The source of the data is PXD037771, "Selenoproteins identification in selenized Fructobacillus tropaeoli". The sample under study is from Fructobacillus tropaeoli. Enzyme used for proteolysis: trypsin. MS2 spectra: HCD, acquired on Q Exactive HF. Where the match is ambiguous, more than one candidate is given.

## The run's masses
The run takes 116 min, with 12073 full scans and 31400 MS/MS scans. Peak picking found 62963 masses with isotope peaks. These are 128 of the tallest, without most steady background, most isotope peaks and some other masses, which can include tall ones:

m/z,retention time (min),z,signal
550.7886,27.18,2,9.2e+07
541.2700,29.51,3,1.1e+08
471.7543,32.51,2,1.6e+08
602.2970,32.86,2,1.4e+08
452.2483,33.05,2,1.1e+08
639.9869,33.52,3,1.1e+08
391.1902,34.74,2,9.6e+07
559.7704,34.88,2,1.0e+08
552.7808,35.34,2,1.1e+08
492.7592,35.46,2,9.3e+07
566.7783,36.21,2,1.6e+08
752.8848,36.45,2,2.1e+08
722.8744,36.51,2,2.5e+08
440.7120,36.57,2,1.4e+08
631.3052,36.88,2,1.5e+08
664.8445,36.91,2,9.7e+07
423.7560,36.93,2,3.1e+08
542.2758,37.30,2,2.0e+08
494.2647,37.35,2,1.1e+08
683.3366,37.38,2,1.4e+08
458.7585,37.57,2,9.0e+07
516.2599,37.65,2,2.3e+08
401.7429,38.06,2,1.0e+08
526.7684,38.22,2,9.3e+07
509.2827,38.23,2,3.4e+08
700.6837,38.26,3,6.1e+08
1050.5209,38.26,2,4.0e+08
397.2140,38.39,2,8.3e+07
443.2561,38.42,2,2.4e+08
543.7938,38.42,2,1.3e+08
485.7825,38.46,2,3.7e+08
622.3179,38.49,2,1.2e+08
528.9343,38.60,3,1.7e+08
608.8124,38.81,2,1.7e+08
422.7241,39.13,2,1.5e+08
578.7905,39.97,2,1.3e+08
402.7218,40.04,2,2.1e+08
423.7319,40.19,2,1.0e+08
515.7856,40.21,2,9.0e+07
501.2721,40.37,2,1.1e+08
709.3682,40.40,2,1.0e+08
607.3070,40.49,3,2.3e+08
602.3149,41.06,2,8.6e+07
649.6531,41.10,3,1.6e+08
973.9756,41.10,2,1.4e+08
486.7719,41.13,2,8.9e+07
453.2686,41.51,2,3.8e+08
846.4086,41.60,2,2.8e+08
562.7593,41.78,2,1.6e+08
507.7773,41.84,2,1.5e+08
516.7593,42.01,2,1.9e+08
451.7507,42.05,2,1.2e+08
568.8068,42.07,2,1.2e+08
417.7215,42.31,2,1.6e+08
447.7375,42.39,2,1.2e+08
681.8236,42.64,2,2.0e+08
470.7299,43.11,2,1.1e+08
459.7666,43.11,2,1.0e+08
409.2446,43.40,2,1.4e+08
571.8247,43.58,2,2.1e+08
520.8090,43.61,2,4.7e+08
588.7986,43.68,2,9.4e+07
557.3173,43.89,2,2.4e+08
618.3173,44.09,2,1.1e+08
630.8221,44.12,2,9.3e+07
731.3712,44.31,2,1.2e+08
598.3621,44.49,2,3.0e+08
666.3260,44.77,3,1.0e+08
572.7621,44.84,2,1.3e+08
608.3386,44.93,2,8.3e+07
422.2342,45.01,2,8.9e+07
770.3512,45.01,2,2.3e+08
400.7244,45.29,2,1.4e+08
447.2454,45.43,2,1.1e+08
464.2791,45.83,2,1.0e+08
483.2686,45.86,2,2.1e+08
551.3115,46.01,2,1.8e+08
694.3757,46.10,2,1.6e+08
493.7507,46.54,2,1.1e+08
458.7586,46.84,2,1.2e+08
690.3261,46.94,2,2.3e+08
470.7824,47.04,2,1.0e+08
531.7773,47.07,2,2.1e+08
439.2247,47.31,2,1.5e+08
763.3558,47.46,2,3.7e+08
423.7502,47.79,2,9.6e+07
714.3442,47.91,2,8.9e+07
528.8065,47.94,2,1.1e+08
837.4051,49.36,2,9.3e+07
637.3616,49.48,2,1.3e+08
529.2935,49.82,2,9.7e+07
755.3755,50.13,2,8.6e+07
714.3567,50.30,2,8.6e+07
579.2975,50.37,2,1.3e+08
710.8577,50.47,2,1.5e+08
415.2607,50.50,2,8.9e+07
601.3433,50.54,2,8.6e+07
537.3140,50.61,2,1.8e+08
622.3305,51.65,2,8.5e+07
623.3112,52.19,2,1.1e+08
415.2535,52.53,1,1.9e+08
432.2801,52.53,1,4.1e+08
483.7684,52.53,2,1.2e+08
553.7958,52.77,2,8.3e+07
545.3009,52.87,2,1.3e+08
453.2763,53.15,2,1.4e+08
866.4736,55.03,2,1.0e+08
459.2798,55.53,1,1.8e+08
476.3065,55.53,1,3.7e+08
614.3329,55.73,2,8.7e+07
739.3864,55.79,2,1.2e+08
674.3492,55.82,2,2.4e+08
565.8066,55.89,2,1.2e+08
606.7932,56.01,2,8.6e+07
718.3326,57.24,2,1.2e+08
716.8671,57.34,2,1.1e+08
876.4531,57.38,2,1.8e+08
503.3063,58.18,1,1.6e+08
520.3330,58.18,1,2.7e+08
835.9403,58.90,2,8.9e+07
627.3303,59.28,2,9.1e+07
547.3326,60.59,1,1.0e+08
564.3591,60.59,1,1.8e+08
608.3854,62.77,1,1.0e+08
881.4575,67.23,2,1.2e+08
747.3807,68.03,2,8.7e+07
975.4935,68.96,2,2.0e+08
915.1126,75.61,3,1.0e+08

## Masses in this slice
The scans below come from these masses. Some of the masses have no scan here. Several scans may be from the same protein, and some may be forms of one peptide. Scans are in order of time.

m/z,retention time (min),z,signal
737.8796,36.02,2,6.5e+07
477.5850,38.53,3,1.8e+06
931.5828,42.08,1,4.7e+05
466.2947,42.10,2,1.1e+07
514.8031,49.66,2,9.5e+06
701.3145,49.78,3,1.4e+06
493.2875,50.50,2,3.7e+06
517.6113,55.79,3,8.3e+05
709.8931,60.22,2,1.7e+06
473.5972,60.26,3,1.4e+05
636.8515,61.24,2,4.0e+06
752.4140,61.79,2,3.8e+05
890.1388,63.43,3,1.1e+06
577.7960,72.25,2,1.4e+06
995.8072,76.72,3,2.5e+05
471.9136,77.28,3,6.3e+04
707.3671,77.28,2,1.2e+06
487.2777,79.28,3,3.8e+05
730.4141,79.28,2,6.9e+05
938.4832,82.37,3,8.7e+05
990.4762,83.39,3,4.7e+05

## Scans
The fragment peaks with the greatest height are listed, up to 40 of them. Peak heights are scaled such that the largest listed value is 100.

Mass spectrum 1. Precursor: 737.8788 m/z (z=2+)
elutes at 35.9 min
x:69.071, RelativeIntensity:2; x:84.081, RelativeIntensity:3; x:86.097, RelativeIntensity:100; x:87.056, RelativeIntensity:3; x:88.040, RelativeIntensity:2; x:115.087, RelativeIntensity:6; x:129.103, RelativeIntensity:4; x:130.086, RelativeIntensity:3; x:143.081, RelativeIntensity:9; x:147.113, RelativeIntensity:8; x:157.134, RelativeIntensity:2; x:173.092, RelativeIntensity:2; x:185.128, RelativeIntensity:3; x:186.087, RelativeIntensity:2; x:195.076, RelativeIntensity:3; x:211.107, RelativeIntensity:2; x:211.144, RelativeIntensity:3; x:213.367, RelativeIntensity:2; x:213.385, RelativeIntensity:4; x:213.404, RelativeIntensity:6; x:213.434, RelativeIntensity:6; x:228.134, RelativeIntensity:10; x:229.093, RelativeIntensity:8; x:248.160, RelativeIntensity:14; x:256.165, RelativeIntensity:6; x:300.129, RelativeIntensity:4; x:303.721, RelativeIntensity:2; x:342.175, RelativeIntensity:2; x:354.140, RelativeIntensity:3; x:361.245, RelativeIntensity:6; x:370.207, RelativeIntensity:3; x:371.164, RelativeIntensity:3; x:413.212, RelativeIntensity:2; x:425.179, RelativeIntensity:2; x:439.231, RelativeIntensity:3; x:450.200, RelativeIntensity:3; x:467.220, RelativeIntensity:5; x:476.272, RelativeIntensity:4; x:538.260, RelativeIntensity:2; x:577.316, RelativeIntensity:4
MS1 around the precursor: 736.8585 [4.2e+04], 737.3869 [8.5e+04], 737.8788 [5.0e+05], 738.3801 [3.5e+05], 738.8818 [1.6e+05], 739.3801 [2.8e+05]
Matched peaks:
y1 +K 147.11
y2 +T 248.16
y3 +I 361.25
y4 +D 476.27
y5 +T 577.32
b2 +AA 143.08
b3 +I 256.17
b4 +N 370.21
y1-18 129.10
y1-17 130.09
b5-17 467.22
b6-17 538.26
a2 115.09
internal-AI-28 157.13
internal-AT 173.09
internal-AI 185.13
internal-NA 186.09
internal-IN 228.13
internal-NN 229.09
internal-NNA 300.13
internal-INN 342.18
internal-AINN 413.21
imm K-17 84.08
imm L/I 86.10
imm N 87.06
imm D 88.04
Possible peptides:
1. AAINNATNQTDITK	fair, 75%

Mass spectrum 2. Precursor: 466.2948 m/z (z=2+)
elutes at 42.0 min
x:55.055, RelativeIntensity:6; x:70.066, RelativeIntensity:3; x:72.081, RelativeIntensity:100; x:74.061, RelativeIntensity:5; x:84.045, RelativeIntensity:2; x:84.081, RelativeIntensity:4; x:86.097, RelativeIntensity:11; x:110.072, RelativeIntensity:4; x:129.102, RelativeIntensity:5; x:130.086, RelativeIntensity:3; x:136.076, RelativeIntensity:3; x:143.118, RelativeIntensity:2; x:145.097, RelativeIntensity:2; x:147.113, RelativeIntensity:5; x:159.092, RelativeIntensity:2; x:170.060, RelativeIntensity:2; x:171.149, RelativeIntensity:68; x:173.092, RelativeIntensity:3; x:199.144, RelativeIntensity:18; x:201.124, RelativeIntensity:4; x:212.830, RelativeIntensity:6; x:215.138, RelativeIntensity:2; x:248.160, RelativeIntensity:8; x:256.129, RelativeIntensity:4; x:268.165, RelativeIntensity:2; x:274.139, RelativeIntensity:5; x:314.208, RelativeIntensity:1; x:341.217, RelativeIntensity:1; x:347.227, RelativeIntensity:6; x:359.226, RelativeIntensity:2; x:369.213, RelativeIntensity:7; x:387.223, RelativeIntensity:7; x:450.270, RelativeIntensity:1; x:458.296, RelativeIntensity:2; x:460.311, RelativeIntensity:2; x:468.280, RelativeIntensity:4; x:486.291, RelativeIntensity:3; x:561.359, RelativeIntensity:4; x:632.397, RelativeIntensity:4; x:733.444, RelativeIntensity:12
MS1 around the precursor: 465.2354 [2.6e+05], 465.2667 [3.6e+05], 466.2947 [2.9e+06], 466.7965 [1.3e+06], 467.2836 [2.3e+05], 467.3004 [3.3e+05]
Matched peaks:
y1 +K 147.11
y2 +T 248.16
y3 +V 347.23
y4 +L 460.31
y5 +T 561.36
y6 +A 632.40
y7 +T 733.44
b2 +VV 199.14
y1-18 129.10
y1-17 130.09
a2 171.15
internal-TA-28 145.10
internal-TA 173.09
internal-VT 201.12
internal-TL 215.14
internal-TAT-18 256.13
internal-TAT 274.14
internal-TLV 314.21
internal-TATL 387.22
imm V 72.08
imm T 74.06
imm K-17 84.08
imm L/I 86.10
Possible peptides:
1. VVTATLVTK	firm, 99%
Protein: DNA topoisomerase 4 subunit A (parC, A0ABN9YJ13)

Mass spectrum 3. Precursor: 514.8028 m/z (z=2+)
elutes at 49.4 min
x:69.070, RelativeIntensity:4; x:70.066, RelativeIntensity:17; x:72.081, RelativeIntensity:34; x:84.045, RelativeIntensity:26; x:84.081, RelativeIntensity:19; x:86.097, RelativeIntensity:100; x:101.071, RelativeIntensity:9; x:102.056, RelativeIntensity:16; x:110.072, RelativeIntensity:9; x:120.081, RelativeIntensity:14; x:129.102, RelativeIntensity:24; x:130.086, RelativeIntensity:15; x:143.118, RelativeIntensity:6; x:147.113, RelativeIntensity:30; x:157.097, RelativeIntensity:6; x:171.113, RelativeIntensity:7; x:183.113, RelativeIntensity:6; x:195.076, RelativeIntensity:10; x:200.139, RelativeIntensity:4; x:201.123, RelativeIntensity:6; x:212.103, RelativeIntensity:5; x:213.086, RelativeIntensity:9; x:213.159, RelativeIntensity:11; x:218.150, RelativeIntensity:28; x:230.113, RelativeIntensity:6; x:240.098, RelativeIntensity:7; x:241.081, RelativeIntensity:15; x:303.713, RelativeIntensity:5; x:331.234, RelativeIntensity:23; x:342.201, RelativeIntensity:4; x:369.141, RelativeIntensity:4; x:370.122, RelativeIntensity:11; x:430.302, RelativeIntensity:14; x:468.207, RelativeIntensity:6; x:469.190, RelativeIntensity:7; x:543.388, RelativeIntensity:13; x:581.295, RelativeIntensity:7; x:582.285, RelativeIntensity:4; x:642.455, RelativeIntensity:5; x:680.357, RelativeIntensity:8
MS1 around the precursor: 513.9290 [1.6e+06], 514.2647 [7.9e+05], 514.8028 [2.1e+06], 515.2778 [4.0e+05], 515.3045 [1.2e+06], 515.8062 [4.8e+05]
Matched peaks:
y1 +K 147.11
y2 +A 218.15
y3 +L 331.23
y4 +V 430.30
y5 +L 543.39
y6 +V 642.46
y1-18 129.10
y1-17 130.09
y2-18 200.14
y2-17 201.12
b2-18 240.10
b2-17 241.08
b3-18 369.14
b3-17 370.12
b4-18 468.21
b4-17 469.19
b5-18 581.30
b6-18 680.36
a1 101.07
a2 230.11
internal-VL 213.16
internal-EVL 342.20
imm V 72.08
imm E-18 84.05
imm K-17 84.08
imm L/I 86.10
imm E 102.06
Possible peptides:
1. QEEVLVLAK	firm, 99%
Protein: DNA topoisomerase 4 subunit A (parC, A0ABN9YJ13)

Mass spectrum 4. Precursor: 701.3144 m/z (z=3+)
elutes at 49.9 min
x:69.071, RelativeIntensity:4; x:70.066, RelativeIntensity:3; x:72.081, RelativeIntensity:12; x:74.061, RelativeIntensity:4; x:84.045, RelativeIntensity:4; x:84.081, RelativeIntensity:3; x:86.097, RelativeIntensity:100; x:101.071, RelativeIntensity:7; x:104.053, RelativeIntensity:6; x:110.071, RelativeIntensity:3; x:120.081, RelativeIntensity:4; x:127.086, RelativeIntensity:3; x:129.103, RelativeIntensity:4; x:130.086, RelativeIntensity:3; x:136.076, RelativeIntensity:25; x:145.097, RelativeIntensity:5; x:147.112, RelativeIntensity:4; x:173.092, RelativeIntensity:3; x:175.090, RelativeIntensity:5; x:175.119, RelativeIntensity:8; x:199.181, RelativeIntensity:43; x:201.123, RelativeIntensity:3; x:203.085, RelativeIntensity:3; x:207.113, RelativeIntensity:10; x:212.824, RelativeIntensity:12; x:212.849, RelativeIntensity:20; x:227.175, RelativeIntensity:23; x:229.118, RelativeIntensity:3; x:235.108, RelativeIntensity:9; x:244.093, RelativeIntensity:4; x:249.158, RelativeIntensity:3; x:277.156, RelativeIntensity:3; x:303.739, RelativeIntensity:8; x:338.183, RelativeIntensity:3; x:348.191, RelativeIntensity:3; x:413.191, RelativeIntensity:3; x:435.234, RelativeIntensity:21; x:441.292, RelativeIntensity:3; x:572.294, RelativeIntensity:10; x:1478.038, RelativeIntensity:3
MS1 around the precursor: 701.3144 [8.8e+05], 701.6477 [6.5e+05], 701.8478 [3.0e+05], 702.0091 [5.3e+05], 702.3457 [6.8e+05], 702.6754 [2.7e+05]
Matched peaks:
y1 +R 175.12
y2 +Y 338.18
y3 +P 435.23
y4 +H 572.29
b2 +IL 227.18
a2 199.18
internal-AM-28 175.09
internal-AM 203.09
internal-YA-28 207.11
internal-YA 235.11
internal-DQ 244.09
internal-LY-28 249.16
internal-LY 277.16
internal-LYA 348.19
imm P 70.07
imm T 74.06
imm Q-17 84.05
imm L/I 86.10
imm Q 101.07
imm M 104.05
imm H 110.07
imm Y 136.08
Possible peptides:
1. ILYAMDQDSNTYDHPYR	good, 90%
Protein: DNA topoisomerase 4 subunit A (parC, A0ABN9YJ13)

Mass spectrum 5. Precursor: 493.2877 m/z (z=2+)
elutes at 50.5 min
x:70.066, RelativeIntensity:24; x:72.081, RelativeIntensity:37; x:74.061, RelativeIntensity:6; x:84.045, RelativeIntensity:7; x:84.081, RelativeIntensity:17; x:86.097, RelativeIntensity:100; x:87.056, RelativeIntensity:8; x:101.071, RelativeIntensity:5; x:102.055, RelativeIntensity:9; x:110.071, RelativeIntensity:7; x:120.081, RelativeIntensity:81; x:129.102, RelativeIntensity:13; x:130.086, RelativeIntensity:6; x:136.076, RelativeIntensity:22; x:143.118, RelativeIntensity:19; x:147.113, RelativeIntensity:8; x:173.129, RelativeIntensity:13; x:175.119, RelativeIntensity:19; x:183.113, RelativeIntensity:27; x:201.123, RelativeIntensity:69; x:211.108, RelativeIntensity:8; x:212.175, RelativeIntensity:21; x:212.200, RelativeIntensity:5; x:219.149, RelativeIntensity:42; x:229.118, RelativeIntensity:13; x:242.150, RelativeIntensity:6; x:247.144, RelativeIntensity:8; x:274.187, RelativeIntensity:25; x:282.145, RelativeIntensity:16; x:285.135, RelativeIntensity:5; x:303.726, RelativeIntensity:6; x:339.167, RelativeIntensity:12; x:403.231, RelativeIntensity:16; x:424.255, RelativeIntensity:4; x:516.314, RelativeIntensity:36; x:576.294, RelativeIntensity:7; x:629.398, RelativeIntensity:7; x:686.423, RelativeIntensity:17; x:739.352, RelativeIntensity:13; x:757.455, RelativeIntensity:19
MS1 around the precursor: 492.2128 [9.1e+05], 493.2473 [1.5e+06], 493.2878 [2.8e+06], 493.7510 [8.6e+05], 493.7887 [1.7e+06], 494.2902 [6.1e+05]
Matched peaks:
y1 +R 175.12
y2 +V 274.19
y3 +E 403.23
y4 +I 516.31
y5 +I 629.40
y6 +G 686.42
y7 +A 757.46
b2 +EV 229.12
b2-18 211.11
b3-18 282.15
b4-18 339.17
a1 102.06
a2 201.12
internal-AGI 242.15
imm V 72.08
imm E-18 84.05
imm L/I 86.10
Possible peptides:
1. EVAGIIEVR	firm, 99%
Protein: DNA topoisomerase 4 subunit A (parC, A0ABN9YJ13)

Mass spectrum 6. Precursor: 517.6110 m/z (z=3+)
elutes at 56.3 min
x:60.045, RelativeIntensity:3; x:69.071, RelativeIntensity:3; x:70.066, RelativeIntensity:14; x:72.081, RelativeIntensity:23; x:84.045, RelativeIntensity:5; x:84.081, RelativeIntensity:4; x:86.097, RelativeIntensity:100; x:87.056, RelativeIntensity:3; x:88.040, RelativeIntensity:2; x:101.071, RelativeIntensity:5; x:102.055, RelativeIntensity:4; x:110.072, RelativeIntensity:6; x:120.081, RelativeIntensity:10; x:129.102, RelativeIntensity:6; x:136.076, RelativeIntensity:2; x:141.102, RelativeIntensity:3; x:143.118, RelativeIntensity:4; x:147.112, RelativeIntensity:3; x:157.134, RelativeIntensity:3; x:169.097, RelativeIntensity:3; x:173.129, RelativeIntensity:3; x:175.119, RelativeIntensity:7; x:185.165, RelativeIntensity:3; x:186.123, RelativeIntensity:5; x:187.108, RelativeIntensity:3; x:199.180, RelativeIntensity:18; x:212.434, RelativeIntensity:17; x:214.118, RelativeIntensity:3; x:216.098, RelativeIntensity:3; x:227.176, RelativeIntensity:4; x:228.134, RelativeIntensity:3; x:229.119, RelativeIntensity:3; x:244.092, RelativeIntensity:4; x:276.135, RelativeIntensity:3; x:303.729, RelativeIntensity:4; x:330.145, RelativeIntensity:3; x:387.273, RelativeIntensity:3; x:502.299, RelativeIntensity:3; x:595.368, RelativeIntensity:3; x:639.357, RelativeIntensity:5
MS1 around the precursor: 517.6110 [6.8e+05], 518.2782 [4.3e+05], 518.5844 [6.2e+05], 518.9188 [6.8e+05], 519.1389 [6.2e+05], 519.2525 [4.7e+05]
Matched peaks:
y1 +R 175.12
y3 +VI 387.27
y4 +D 502.30
y5 +H 639.36
b2 +IL 227.18
a2 199.18
internal-NE-28 216.10
internal-LN 228.13
internal-NE 244.09
imm V 72.08
imm E-18 84.05
imm L/I 86.10
imm N 87.06
imm D 88.04
imm E 102.06
imm H 110.07
Possible peptides:
1. ILNEEEALHDVIR	good, 90%
Protein: DNA topoisomerase 4 subunit A (parC, A0ABN9YJ13)

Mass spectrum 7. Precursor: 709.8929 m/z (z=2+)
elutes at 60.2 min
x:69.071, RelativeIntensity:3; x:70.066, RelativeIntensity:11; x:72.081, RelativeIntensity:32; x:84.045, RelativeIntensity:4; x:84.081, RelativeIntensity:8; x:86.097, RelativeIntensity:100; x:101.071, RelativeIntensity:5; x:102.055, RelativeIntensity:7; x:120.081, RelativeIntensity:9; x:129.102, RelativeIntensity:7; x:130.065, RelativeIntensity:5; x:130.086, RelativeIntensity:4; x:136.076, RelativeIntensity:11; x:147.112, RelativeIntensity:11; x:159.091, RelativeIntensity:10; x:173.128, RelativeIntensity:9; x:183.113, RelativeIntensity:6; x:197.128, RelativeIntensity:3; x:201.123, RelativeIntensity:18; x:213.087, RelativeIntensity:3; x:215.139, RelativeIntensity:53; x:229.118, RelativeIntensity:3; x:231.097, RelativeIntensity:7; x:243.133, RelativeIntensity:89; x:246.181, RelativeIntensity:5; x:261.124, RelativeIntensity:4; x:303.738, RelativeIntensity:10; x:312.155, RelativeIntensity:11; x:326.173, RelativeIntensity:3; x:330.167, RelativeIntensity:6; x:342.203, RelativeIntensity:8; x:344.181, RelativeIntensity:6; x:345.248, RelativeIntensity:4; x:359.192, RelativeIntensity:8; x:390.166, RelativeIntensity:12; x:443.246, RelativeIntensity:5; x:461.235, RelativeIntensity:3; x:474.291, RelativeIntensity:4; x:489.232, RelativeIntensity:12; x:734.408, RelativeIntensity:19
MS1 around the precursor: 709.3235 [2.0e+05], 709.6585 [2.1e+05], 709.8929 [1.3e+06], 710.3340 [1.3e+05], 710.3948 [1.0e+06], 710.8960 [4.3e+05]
Matched peaks:
y1 +K 147.11
y2 +V 246.18
y3 +V 345.25
y4 +E 474.29
y6 +PY 734.41
b2 +IE 243.13
b3 +V 342.20
b4 +T 443.25
y1-18 129.10
y1-17 130.09
y6-17(2+) 359.19
a2 215.14
internal-VT-28 173.13
internal-VT-18 183.11
internal-VT 201.12
internal-TE-18 213.09
internal-EV 229.12
internal-TE 231.10
internal-PY 261.12
internal-EVT-18 312.16
internal-TEL-18 326.17
internal-EVT 330.17
internal-TEL 344.18
internal-PYE 390.17
internal-PYEV 489.23
imm P 70.07
imm V 72.08
imm E-18 84.05
imm K-17 84.08
imm L/I 86.10
imm E 102.06
imm Y 136.08
Possible peptides:
1. IEVTELPYEVVK	firm, 99%
Protein: DNA topoisomerase 4 subunit A (parC, A0ABN9YJ13)

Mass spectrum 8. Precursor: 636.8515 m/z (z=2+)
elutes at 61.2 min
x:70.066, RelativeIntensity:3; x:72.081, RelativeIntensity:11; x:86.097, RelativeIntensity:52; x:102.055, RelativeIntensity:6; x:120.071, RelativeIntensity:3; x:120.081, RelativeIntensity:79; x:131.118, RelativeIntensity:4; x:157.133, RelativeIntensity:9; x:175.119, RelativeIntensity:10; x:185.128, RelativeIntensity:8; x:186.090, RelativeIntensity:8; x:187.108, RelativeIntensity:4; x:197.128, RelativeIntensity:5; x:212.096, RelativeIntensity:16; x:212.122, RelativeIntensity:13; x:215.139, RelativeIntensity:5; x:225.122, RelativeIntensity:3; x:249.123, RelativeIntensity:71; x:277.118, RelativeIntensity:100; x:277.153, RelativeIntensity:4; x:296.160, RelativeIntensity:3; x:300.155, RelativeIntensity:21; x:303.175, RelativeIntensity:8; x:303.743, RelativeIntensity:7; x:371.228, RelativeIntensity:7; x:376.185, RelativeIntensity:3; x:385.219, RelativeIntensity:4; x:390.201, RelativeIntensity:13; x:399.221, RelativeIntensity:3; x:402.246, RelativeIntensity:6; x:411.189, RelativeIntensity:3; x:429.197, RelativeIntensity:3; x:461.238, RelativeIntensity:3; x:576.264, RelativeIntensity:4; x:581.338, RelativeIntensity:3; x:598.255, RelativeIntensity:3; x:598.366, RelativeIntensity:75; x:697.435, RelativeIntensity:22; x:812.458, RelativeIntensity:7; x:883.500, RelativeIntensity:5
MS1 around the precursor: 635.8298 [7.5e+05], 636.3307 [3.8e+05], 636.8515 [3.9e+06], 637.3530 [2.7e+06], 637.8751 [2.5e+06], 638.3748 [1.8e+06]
Matched peaks:
y1 +R 175.12
y3 +GA 303.18
y4 +V 402.25
y6 +PV 598.37
y7 +V 697.44
y8 +D 812.46
y9 +A 883.50
b2 +FE 277.12
b3 +L 390.20
b4 +A 461.24
b5 +D 576.26
y4-17 385.22
y6-17 581.34
a2 249.12
internal-LA-28 157.13
internal-LA 185.13
internal-VP 197.13
internal-LAD 300.16
internal-LADV 399.22
internal-ELAD 429.20
imm P 70.07
imm V 72.08
imm L/I 86.10
imm E 102.06
imm F 120.08
Possible peptides:
1. FELADVPVVGAR	firm, 99%
Protein: DNA topoisomerase 4 subunit A (parC, A0ABN9YJ13)

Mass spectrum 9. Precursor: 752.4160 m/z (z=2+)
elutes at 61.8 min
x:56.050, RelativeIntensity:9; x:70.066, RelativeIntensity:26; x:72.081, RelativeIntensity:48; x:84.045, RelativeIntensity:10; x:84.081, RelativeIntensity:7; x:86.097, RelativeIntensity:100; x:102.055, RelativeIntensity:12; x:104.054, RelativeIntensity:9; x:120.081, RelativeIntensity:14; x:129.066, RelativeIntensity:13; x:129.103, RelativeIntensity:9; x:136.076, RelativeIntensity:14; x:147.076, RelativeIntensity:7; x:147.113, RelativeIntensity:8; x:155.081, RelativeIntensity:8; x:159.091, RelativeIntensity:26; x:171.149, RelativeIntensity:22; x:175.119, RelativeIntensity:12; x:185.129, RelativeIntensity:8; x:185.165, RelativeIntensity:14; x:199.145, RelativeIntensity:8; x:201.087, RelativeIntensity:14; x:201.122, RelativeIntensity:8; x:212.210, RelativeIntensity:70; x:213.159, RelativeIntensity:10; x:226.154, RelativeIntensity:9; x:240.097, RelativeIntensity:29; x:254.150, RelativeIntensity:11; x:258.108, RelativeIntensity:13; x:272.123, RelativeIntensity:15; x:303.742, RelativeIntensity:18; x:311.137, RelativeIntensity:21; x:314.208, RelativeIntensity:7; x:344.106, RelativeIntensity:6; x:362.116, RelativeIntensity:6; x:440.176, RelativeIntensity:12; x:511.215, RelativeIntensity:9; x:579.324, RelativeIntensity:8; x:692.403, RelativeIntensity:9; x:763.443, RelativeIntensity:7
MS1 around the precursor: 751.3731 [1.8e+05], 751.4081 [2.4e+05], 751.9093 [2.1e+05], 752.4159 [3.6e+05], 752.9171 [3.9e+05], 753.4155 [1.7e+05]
Matched peaks:
y1 +R 175.12
y4 +QLY 579.32
y5 +L 692.40
y6 +A 763.44
b2 +EQ 258.11
b2-18 240.10
b3-18 311.14
b4-18 440.18
b5-18 511.22
a1 102.06
internal-AI 185.13
internal-IV-28 185.17
internal-AE 201.09
internal-IV 213.16
internal-AEA 272.12
imm V 72.08
imm E-18 84.05
imm L/I 86.10
imm Y 136.08
Possible peptides:
1. EQAEAIVALQLYR	good, 90%
Protein: DNA topoisomerase 4 subunit A (parC, A0ABN9YJ13)

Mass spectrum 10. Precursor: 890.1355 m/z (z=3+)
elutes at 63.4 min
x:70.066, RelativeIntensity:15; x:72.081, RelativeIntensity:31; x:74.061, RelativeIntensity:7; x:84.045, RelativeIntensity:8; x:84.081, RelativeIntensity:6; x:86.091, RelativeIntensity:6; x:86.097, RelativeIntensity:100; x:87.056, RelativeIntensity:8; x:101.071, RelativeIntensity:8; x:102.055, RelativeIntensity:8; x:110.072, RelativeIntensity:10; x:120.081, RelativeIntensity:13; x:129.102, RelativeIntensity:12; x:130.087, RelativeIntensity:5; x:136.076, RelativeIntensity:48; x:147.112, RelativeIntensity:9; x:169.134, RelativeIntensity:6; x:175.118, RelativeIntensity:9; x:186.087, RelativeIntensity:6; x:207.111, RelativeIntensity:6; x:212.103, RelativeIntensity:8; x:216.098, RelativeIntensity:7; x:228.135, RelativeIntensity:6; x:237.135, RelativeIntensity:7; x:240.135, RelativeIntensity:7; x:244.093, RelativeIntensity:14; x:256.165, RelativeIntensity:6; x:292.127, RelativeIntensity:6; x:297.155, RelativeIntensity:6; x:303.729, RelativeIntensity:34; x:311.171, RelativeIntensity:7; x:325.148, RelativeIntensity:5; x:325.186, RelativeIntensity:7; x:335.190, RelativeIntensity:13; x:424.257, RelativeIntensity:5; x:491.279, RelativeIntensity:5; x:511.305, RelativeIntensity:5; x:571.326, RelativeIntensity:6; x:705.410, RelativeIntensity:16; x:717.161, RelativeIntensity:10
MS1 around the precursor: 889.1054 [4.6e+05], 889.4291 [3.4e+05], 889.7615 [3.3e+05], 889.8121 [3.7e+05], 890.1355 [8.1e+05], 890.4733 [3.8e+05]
Matched peaks:
y1 +K 147.11
y1(2+) 74.06
y4 +HNL 511.31
y6 +PP 705.41
b3 +VPN 311.17
b4 +L 424.26
b5 +F 571.33
y1-18 129.10
y1-17 130.09
a2 169.13
internal-PN 212.10
internal-SAG 216.10
internal-NL 228.14
internal-N[Deamidated]GA 244.09
internal-PNL 325.19
imm P 70.07
imm V 72.08
imm K-17 84.08
imm L/I 86.10
imm N 87.06
imm H 110.07
imm F 120.08
imm Y 136.08
Possible peptides:
1. VPNLFVN[Deamidated]GATGISAGYATDIPPHNLK via the M+1 peak	speculative, 35%
2. VPNLFVNGATGISAGYATDIPPHNLK via the M+2 peak	speculative, 20%
Protein: DNA topoisomerase 4 subunit A (parC, A0ABN9YJ13), if the peptide is right

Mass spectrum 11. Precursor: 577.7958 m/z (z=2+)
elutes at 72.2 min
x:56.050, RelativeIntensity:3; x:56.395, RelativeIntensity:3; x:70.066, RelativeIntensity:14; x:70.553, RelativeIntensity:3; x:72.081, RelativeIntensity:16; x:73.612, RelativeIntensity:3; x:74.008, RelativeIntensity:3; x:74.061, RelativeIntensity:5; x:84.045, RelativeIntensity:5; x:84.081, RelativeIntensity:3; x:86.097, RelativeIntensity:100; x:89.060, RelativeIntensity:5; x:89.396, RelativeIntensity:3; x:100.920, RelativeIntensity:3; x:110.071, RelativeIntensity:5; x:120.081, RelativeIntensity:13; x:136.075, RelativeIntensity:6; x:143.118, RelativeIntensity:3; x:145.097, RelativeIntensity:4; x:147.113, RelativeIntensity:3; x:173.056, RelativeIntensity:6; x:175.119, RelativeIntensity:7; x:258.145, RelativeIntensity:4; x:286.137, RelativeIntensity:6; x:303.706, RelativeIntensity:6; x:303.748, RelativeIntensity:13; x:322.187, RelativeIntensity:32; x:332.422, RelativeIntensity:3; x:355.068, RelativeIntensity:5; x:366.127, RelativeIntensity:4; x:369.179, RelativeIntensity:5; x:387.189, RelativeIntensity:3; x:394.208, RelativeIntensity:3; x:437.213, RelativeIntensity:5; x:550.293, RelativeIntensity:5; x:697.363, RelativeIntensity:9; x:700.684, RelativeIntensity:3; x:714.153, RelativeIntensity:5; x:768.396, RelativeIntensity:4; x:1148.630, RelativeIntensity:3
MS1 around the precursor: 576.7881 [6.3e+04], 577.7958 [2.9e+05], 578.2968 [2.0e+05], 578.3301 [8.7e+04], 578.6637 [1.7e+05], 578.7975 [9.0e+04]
Matched peaks:
y1 +R 175.12
y2 +F 322.19
y3 +D 437.21
y4 +L 550.29
y5 +F 697.36
y6 +A 768.40
b2 +DG 173.06
b3 +L 286.14
b4 +T 387.19
b4-18 369.18
a3 258.15
imm T 74.06
imm L/I 86.10
imm F 120.08
Possible peptides:
1. DGLTAFLDFR	firm, 99%
Protein: DNA topoisomerase 4 subunit A (parC, A0ABN9YJ13)

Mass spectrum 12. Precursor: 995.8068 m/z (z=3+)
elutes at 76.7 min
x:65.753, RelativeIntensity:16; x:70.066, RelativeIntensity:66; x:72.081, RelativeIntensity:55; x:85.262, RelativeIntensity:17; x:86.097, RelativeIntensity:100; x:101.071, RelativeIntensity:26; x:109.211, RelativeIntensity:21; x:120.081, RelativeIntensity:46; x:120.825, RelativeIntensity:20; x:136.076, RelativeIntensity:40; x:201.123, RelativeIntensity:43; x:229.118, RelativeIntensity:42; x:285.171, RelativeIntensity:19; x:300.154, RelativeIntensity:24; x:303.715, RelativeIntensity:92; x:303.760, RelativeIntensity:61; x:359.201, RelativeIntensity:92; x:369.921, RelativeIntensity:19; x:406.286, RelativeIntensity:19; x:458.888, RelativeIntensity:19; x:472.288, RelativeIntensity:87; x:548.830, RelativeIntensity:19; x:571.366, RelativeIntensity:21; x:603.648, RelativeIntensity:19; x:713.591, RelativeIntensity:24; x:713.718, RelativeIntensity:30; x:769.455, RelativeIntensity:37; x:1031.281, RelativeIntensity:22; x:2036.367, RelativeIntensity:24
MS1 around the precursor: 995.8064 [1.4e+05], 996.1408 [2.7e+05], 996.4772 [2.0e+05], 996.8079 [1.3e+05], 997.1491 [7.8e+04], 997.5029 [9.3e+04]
Matched peaks:
y3 +PSR 359.20
y4 +L 472.29
y7 +PTV 769.46
b2 +DL 229.12
b3 +A 300.15
a2 201.12
imm P 70.07
imm V 72.08
imm L/I 86.10
imm Q 101.07
imm F 120.08
imm Y 136.08
Possible peptides:
1. DLAQDTVEM[Oxidation]VLNFDDTTYEPTVLPSR	tentative, 60%
Protein: DNA topoisomerase 4 subunit A (parC, A0ABN9YJ13), if the peptide is right

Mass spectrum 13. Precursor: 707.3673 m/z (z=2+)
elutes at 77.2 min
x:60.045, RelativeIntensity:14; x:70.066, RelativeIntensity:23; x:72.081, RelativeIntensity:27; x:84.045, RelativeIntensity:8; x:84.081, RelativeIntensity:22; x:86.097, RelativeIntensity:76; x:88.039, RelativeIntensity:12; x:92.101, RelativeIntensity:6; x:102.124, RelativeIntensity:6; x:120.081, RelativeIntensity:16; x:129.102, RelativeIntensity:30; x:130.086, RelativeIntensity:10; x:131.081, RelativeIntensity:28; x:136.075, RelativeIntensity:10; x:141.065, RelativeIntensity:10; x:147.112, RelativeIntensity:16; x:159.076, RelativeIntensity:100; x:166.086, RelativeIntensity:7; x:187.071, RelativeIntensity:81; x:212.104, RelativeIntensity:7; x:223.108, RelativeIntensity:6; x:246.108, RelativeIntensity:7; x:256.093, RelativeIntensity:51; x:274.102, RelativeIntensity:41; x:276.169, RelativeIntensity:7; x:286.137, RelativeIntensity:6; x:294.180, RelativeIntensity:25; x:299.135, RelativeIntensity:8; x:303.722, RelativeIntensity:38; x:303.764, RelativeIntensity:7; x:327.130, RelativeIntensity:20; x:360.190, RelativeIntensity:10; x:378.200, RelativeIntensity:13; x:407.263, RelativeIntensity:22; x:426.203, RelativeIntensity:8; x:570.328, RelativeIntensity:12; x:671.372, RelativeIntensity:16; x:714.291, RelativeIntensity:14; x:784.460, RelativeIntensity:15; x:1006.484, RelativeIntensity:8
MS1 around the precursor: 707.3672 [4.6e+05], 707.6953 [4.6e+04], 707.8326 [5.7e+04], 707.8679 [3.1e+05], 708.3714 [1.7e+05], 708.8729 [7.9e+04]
Matched peaks:
y1 +K 147.11
y2 +F 294.18
y3 +L 407.26
y4 +Y 570.33
y5 +T 671.37
y6 +L 784.46
b2 +DA 187.07
b3 +S 274.10
y1-18 129.10
y1-17 130.09
y2-18 276.17
b3-18 256.09
b4-18 327.13
a1 88.04
a2 159.08
a3 246.11
internal-DGI 286.14
internal-LTY-18 360.19
internal-LTY 378.20
imm S 60.05
imm K-17 84.08
imm L/I 86.10
imm F 120.08
imm Y 136.08
Possible peptides:
1. DASADGILTYLFK	firm, 99%
Protein: DNA topoisomerase 4 subunit A (parC, A0ABN9YJ13)

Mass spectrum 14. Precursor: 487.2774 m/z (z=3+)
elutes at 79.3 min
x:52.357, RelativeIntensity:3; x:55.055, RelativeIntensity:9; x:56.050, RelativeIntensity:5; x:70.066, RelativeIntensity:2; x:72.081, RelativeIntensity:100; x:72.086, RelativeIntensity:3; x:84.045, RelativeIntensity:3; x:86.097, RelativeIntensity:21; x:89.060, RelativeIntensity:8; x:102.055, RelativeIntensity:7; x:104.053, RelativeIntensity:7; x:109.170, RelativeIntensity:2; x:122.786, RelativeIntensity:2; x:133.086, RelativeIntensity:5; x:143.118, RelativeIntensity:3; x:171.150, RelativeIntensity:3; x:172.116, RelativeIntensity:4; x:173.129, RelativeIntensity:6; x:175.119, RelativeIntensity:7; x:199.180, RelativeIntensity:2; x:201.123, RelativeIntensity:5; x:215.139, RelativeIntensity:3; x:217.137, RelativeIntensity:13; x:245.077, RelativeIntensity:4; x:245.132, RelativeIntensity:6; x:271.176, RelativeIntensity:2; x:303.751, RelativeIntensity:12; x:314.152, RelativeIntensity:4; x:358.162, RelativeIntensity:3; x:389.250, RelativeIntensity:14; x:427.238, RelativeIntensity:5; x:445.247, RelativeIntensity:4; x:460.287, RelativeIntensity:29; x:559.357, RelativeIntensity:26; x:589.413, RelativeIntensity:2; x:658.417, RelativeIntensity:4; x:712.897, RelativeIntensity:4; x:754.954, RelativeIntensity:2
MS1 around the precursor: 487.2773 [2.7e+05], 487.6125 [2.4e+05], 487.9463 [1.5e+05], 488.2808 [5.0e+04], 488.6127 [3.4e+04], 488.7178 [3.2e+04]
Matched peaks:
y1 +R 175.12
y3 +TI 389.25
y4 +A 460.29
y5 +V 559.36
y6 +V 658.42
b2 +ML 245.13
b4 +SI 445.25
y2-17 271.18
b3-18 314.15
b4-18 427.24
a2 217.14
internal-LS-28 173.13
internal-LS 201.12
internal-TI 215.14
internal-DE 245.08
internal-LDE 358.16
imm V 72.08
imm E-18 84.05
imm L/I 86.10
imm E 102.06
imm M 104.05
Possible peptides:
1. MLSILDEVVATIR	firm, 99%
Protein: DNA topoisomerase 4 subunit A (parC, A0ABN9YJ13)

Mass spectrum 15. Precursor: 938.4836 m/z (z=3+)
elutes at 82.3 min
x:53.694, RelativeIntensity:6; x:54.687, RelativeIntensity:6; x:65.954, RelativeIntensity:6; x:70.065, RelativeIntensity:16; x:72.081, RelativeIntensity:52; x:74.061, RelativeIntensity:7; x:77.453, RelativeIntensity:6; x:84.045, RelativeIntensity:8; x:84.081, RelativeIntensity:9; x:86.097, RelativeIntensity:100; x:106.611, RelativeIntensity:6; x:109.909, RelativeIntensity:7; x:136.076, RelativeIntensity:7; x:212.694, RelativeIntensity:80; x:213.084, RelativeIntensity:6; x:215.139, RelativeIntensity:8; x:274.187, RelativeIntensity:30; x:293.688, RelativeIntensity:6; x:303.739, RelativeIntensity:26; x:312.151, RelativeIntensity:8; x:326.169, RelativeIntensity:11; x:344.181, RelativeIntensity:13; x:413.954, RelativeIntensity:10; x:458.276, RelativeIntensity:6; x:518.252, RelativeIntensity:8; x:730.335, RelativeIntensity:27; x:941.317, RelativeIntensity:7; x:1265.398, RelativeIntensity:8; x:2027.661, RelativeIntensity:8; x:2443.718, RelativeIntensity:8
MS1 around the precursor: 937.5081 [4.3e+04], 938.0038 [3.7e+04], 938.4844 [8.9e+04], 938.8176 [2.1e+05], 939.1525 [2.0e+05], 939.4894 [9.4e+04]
Matched peaks:
y2 +VR 274.19
y4 +ED 518.25
y6 +PD 730.34
b2 +LT 215.14
b3 +E 344.18
b3-18 326.17
imm P 70.07
imm V 72.08
imm T 74.06
imm E-18 84.05
imm L/I 86.10
Possible peptides:
1. LTEIEEEIQSLVIDTAVTVPDEDVR	tentative, 60%
Protein: DNA topoisomerase 4 subunit A (parC, A0ABN9YJ13), if the peptide is right

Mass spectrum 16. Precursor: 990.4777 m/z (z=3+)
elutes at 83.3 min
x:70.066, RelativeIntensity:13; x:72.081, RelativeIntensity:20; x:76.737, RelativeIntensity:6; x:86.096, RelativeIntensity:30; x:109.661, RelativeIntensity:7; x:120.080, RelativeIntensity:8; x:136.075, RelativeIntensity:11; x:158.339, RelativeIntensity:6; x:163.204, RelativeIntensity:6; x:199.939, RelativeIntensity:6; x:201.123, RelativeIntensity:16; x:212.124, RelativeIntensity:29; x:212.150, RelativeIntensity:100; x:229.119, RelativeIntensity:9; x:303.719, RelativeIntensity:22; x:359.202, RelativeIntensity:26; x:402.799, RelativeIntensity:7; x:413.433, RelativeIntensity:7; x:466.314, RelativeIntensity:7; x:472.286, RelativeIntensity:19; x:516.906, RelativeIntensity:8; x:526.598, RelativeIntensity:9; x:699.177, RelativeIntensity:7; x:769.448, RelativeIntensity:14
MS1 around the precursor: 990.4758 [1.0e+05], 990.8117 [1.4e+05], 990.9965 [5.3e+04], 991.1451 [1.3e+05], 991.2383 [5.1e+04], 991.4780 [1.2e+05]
Matched peaks:
y3 +PSR 359.20
y4 +L 472.29
y7 +PTV 769.45
b2 +DL 229.12
a2 201.12
imm P 70.07
imm V 72.08
imm L/I 86.10
imm F 120.08
imm Y 136.08
Possible peptides:
1. DLAQDTVEMVLNFDDTTYEPTVLPSR	tentative, 60%
Protein: DNA topoisomerase 4 subunit A (parC, A0ABN9YJ13), if the peptide is right

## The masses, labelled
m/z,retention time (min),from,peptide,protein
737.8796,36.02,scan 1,AAINNATNQTDITK (uncertain),-
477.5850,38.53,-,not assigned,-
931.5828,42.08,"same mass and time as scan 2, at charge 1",VVTATLVTK,parC
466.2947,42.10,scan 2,VVTATLVTK,parC
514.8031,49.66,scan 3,QEEVLVLAK,parC
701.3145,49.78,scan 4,ILYAMDQDSNTYDHPYR,parC
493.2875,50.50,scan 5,EVAGIIEVR,parC
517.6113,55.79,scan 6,ILNEEEALHDVIR,parC
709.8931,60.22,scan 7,IEVTELPYEVVK,parC
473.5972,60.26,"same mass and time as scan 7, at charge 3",IEVTELPYEVVK,parC
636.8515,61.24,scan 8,FELADVPVVGAR,parC
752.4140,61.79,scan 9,EQAEAIVALQLYR,parC
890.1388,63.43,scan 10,VPNLFVN[Deamidated]GATGISAGYATDIPPHNLK via the M+1 peak (only a guess),"parC, if the peptide is right"
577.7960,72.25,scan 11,DGLTAFLDFR,parC
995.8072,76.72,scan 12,DLAQDTVEM[Oxidation]VLNFDDTTYEPTVLPSR (uncertain),"parC, if the peptide is right"
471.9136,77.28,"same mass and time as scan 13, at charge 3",DASADGILTYLFK,parC
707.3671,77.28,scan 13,DASADGILTYLFK,parC
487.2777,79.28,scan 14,MLSILDEVVATIR,parC
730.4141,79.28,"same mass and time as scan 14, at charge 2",MLSILDEVVATIR,parC
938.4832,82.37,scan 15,LTEIEEEIQSLVIDTAVTVPDEDVR (uncertain),"parC, if the peptide is right"
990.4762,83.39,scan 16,DLAQDTVEMVLNFDDTTYEPTVLPSR (uncertain),"parC, if the peptide is right"

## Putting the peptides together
- Scans 2, 3, 4, 5, 6, 7, 8, 9, 11, 13 and 14: 11 peptides of DNA topoisomerase 4 subunit A (parC, A0ABN9YJ13). These scans cover residues 45-61, 255-266, 281-289, 306-318, 345-354, 382-394, 415-427, 453-465, 644-661 and 668-679 of its 810 residues. Scans 10, 12, 15 and 16 may belong here too.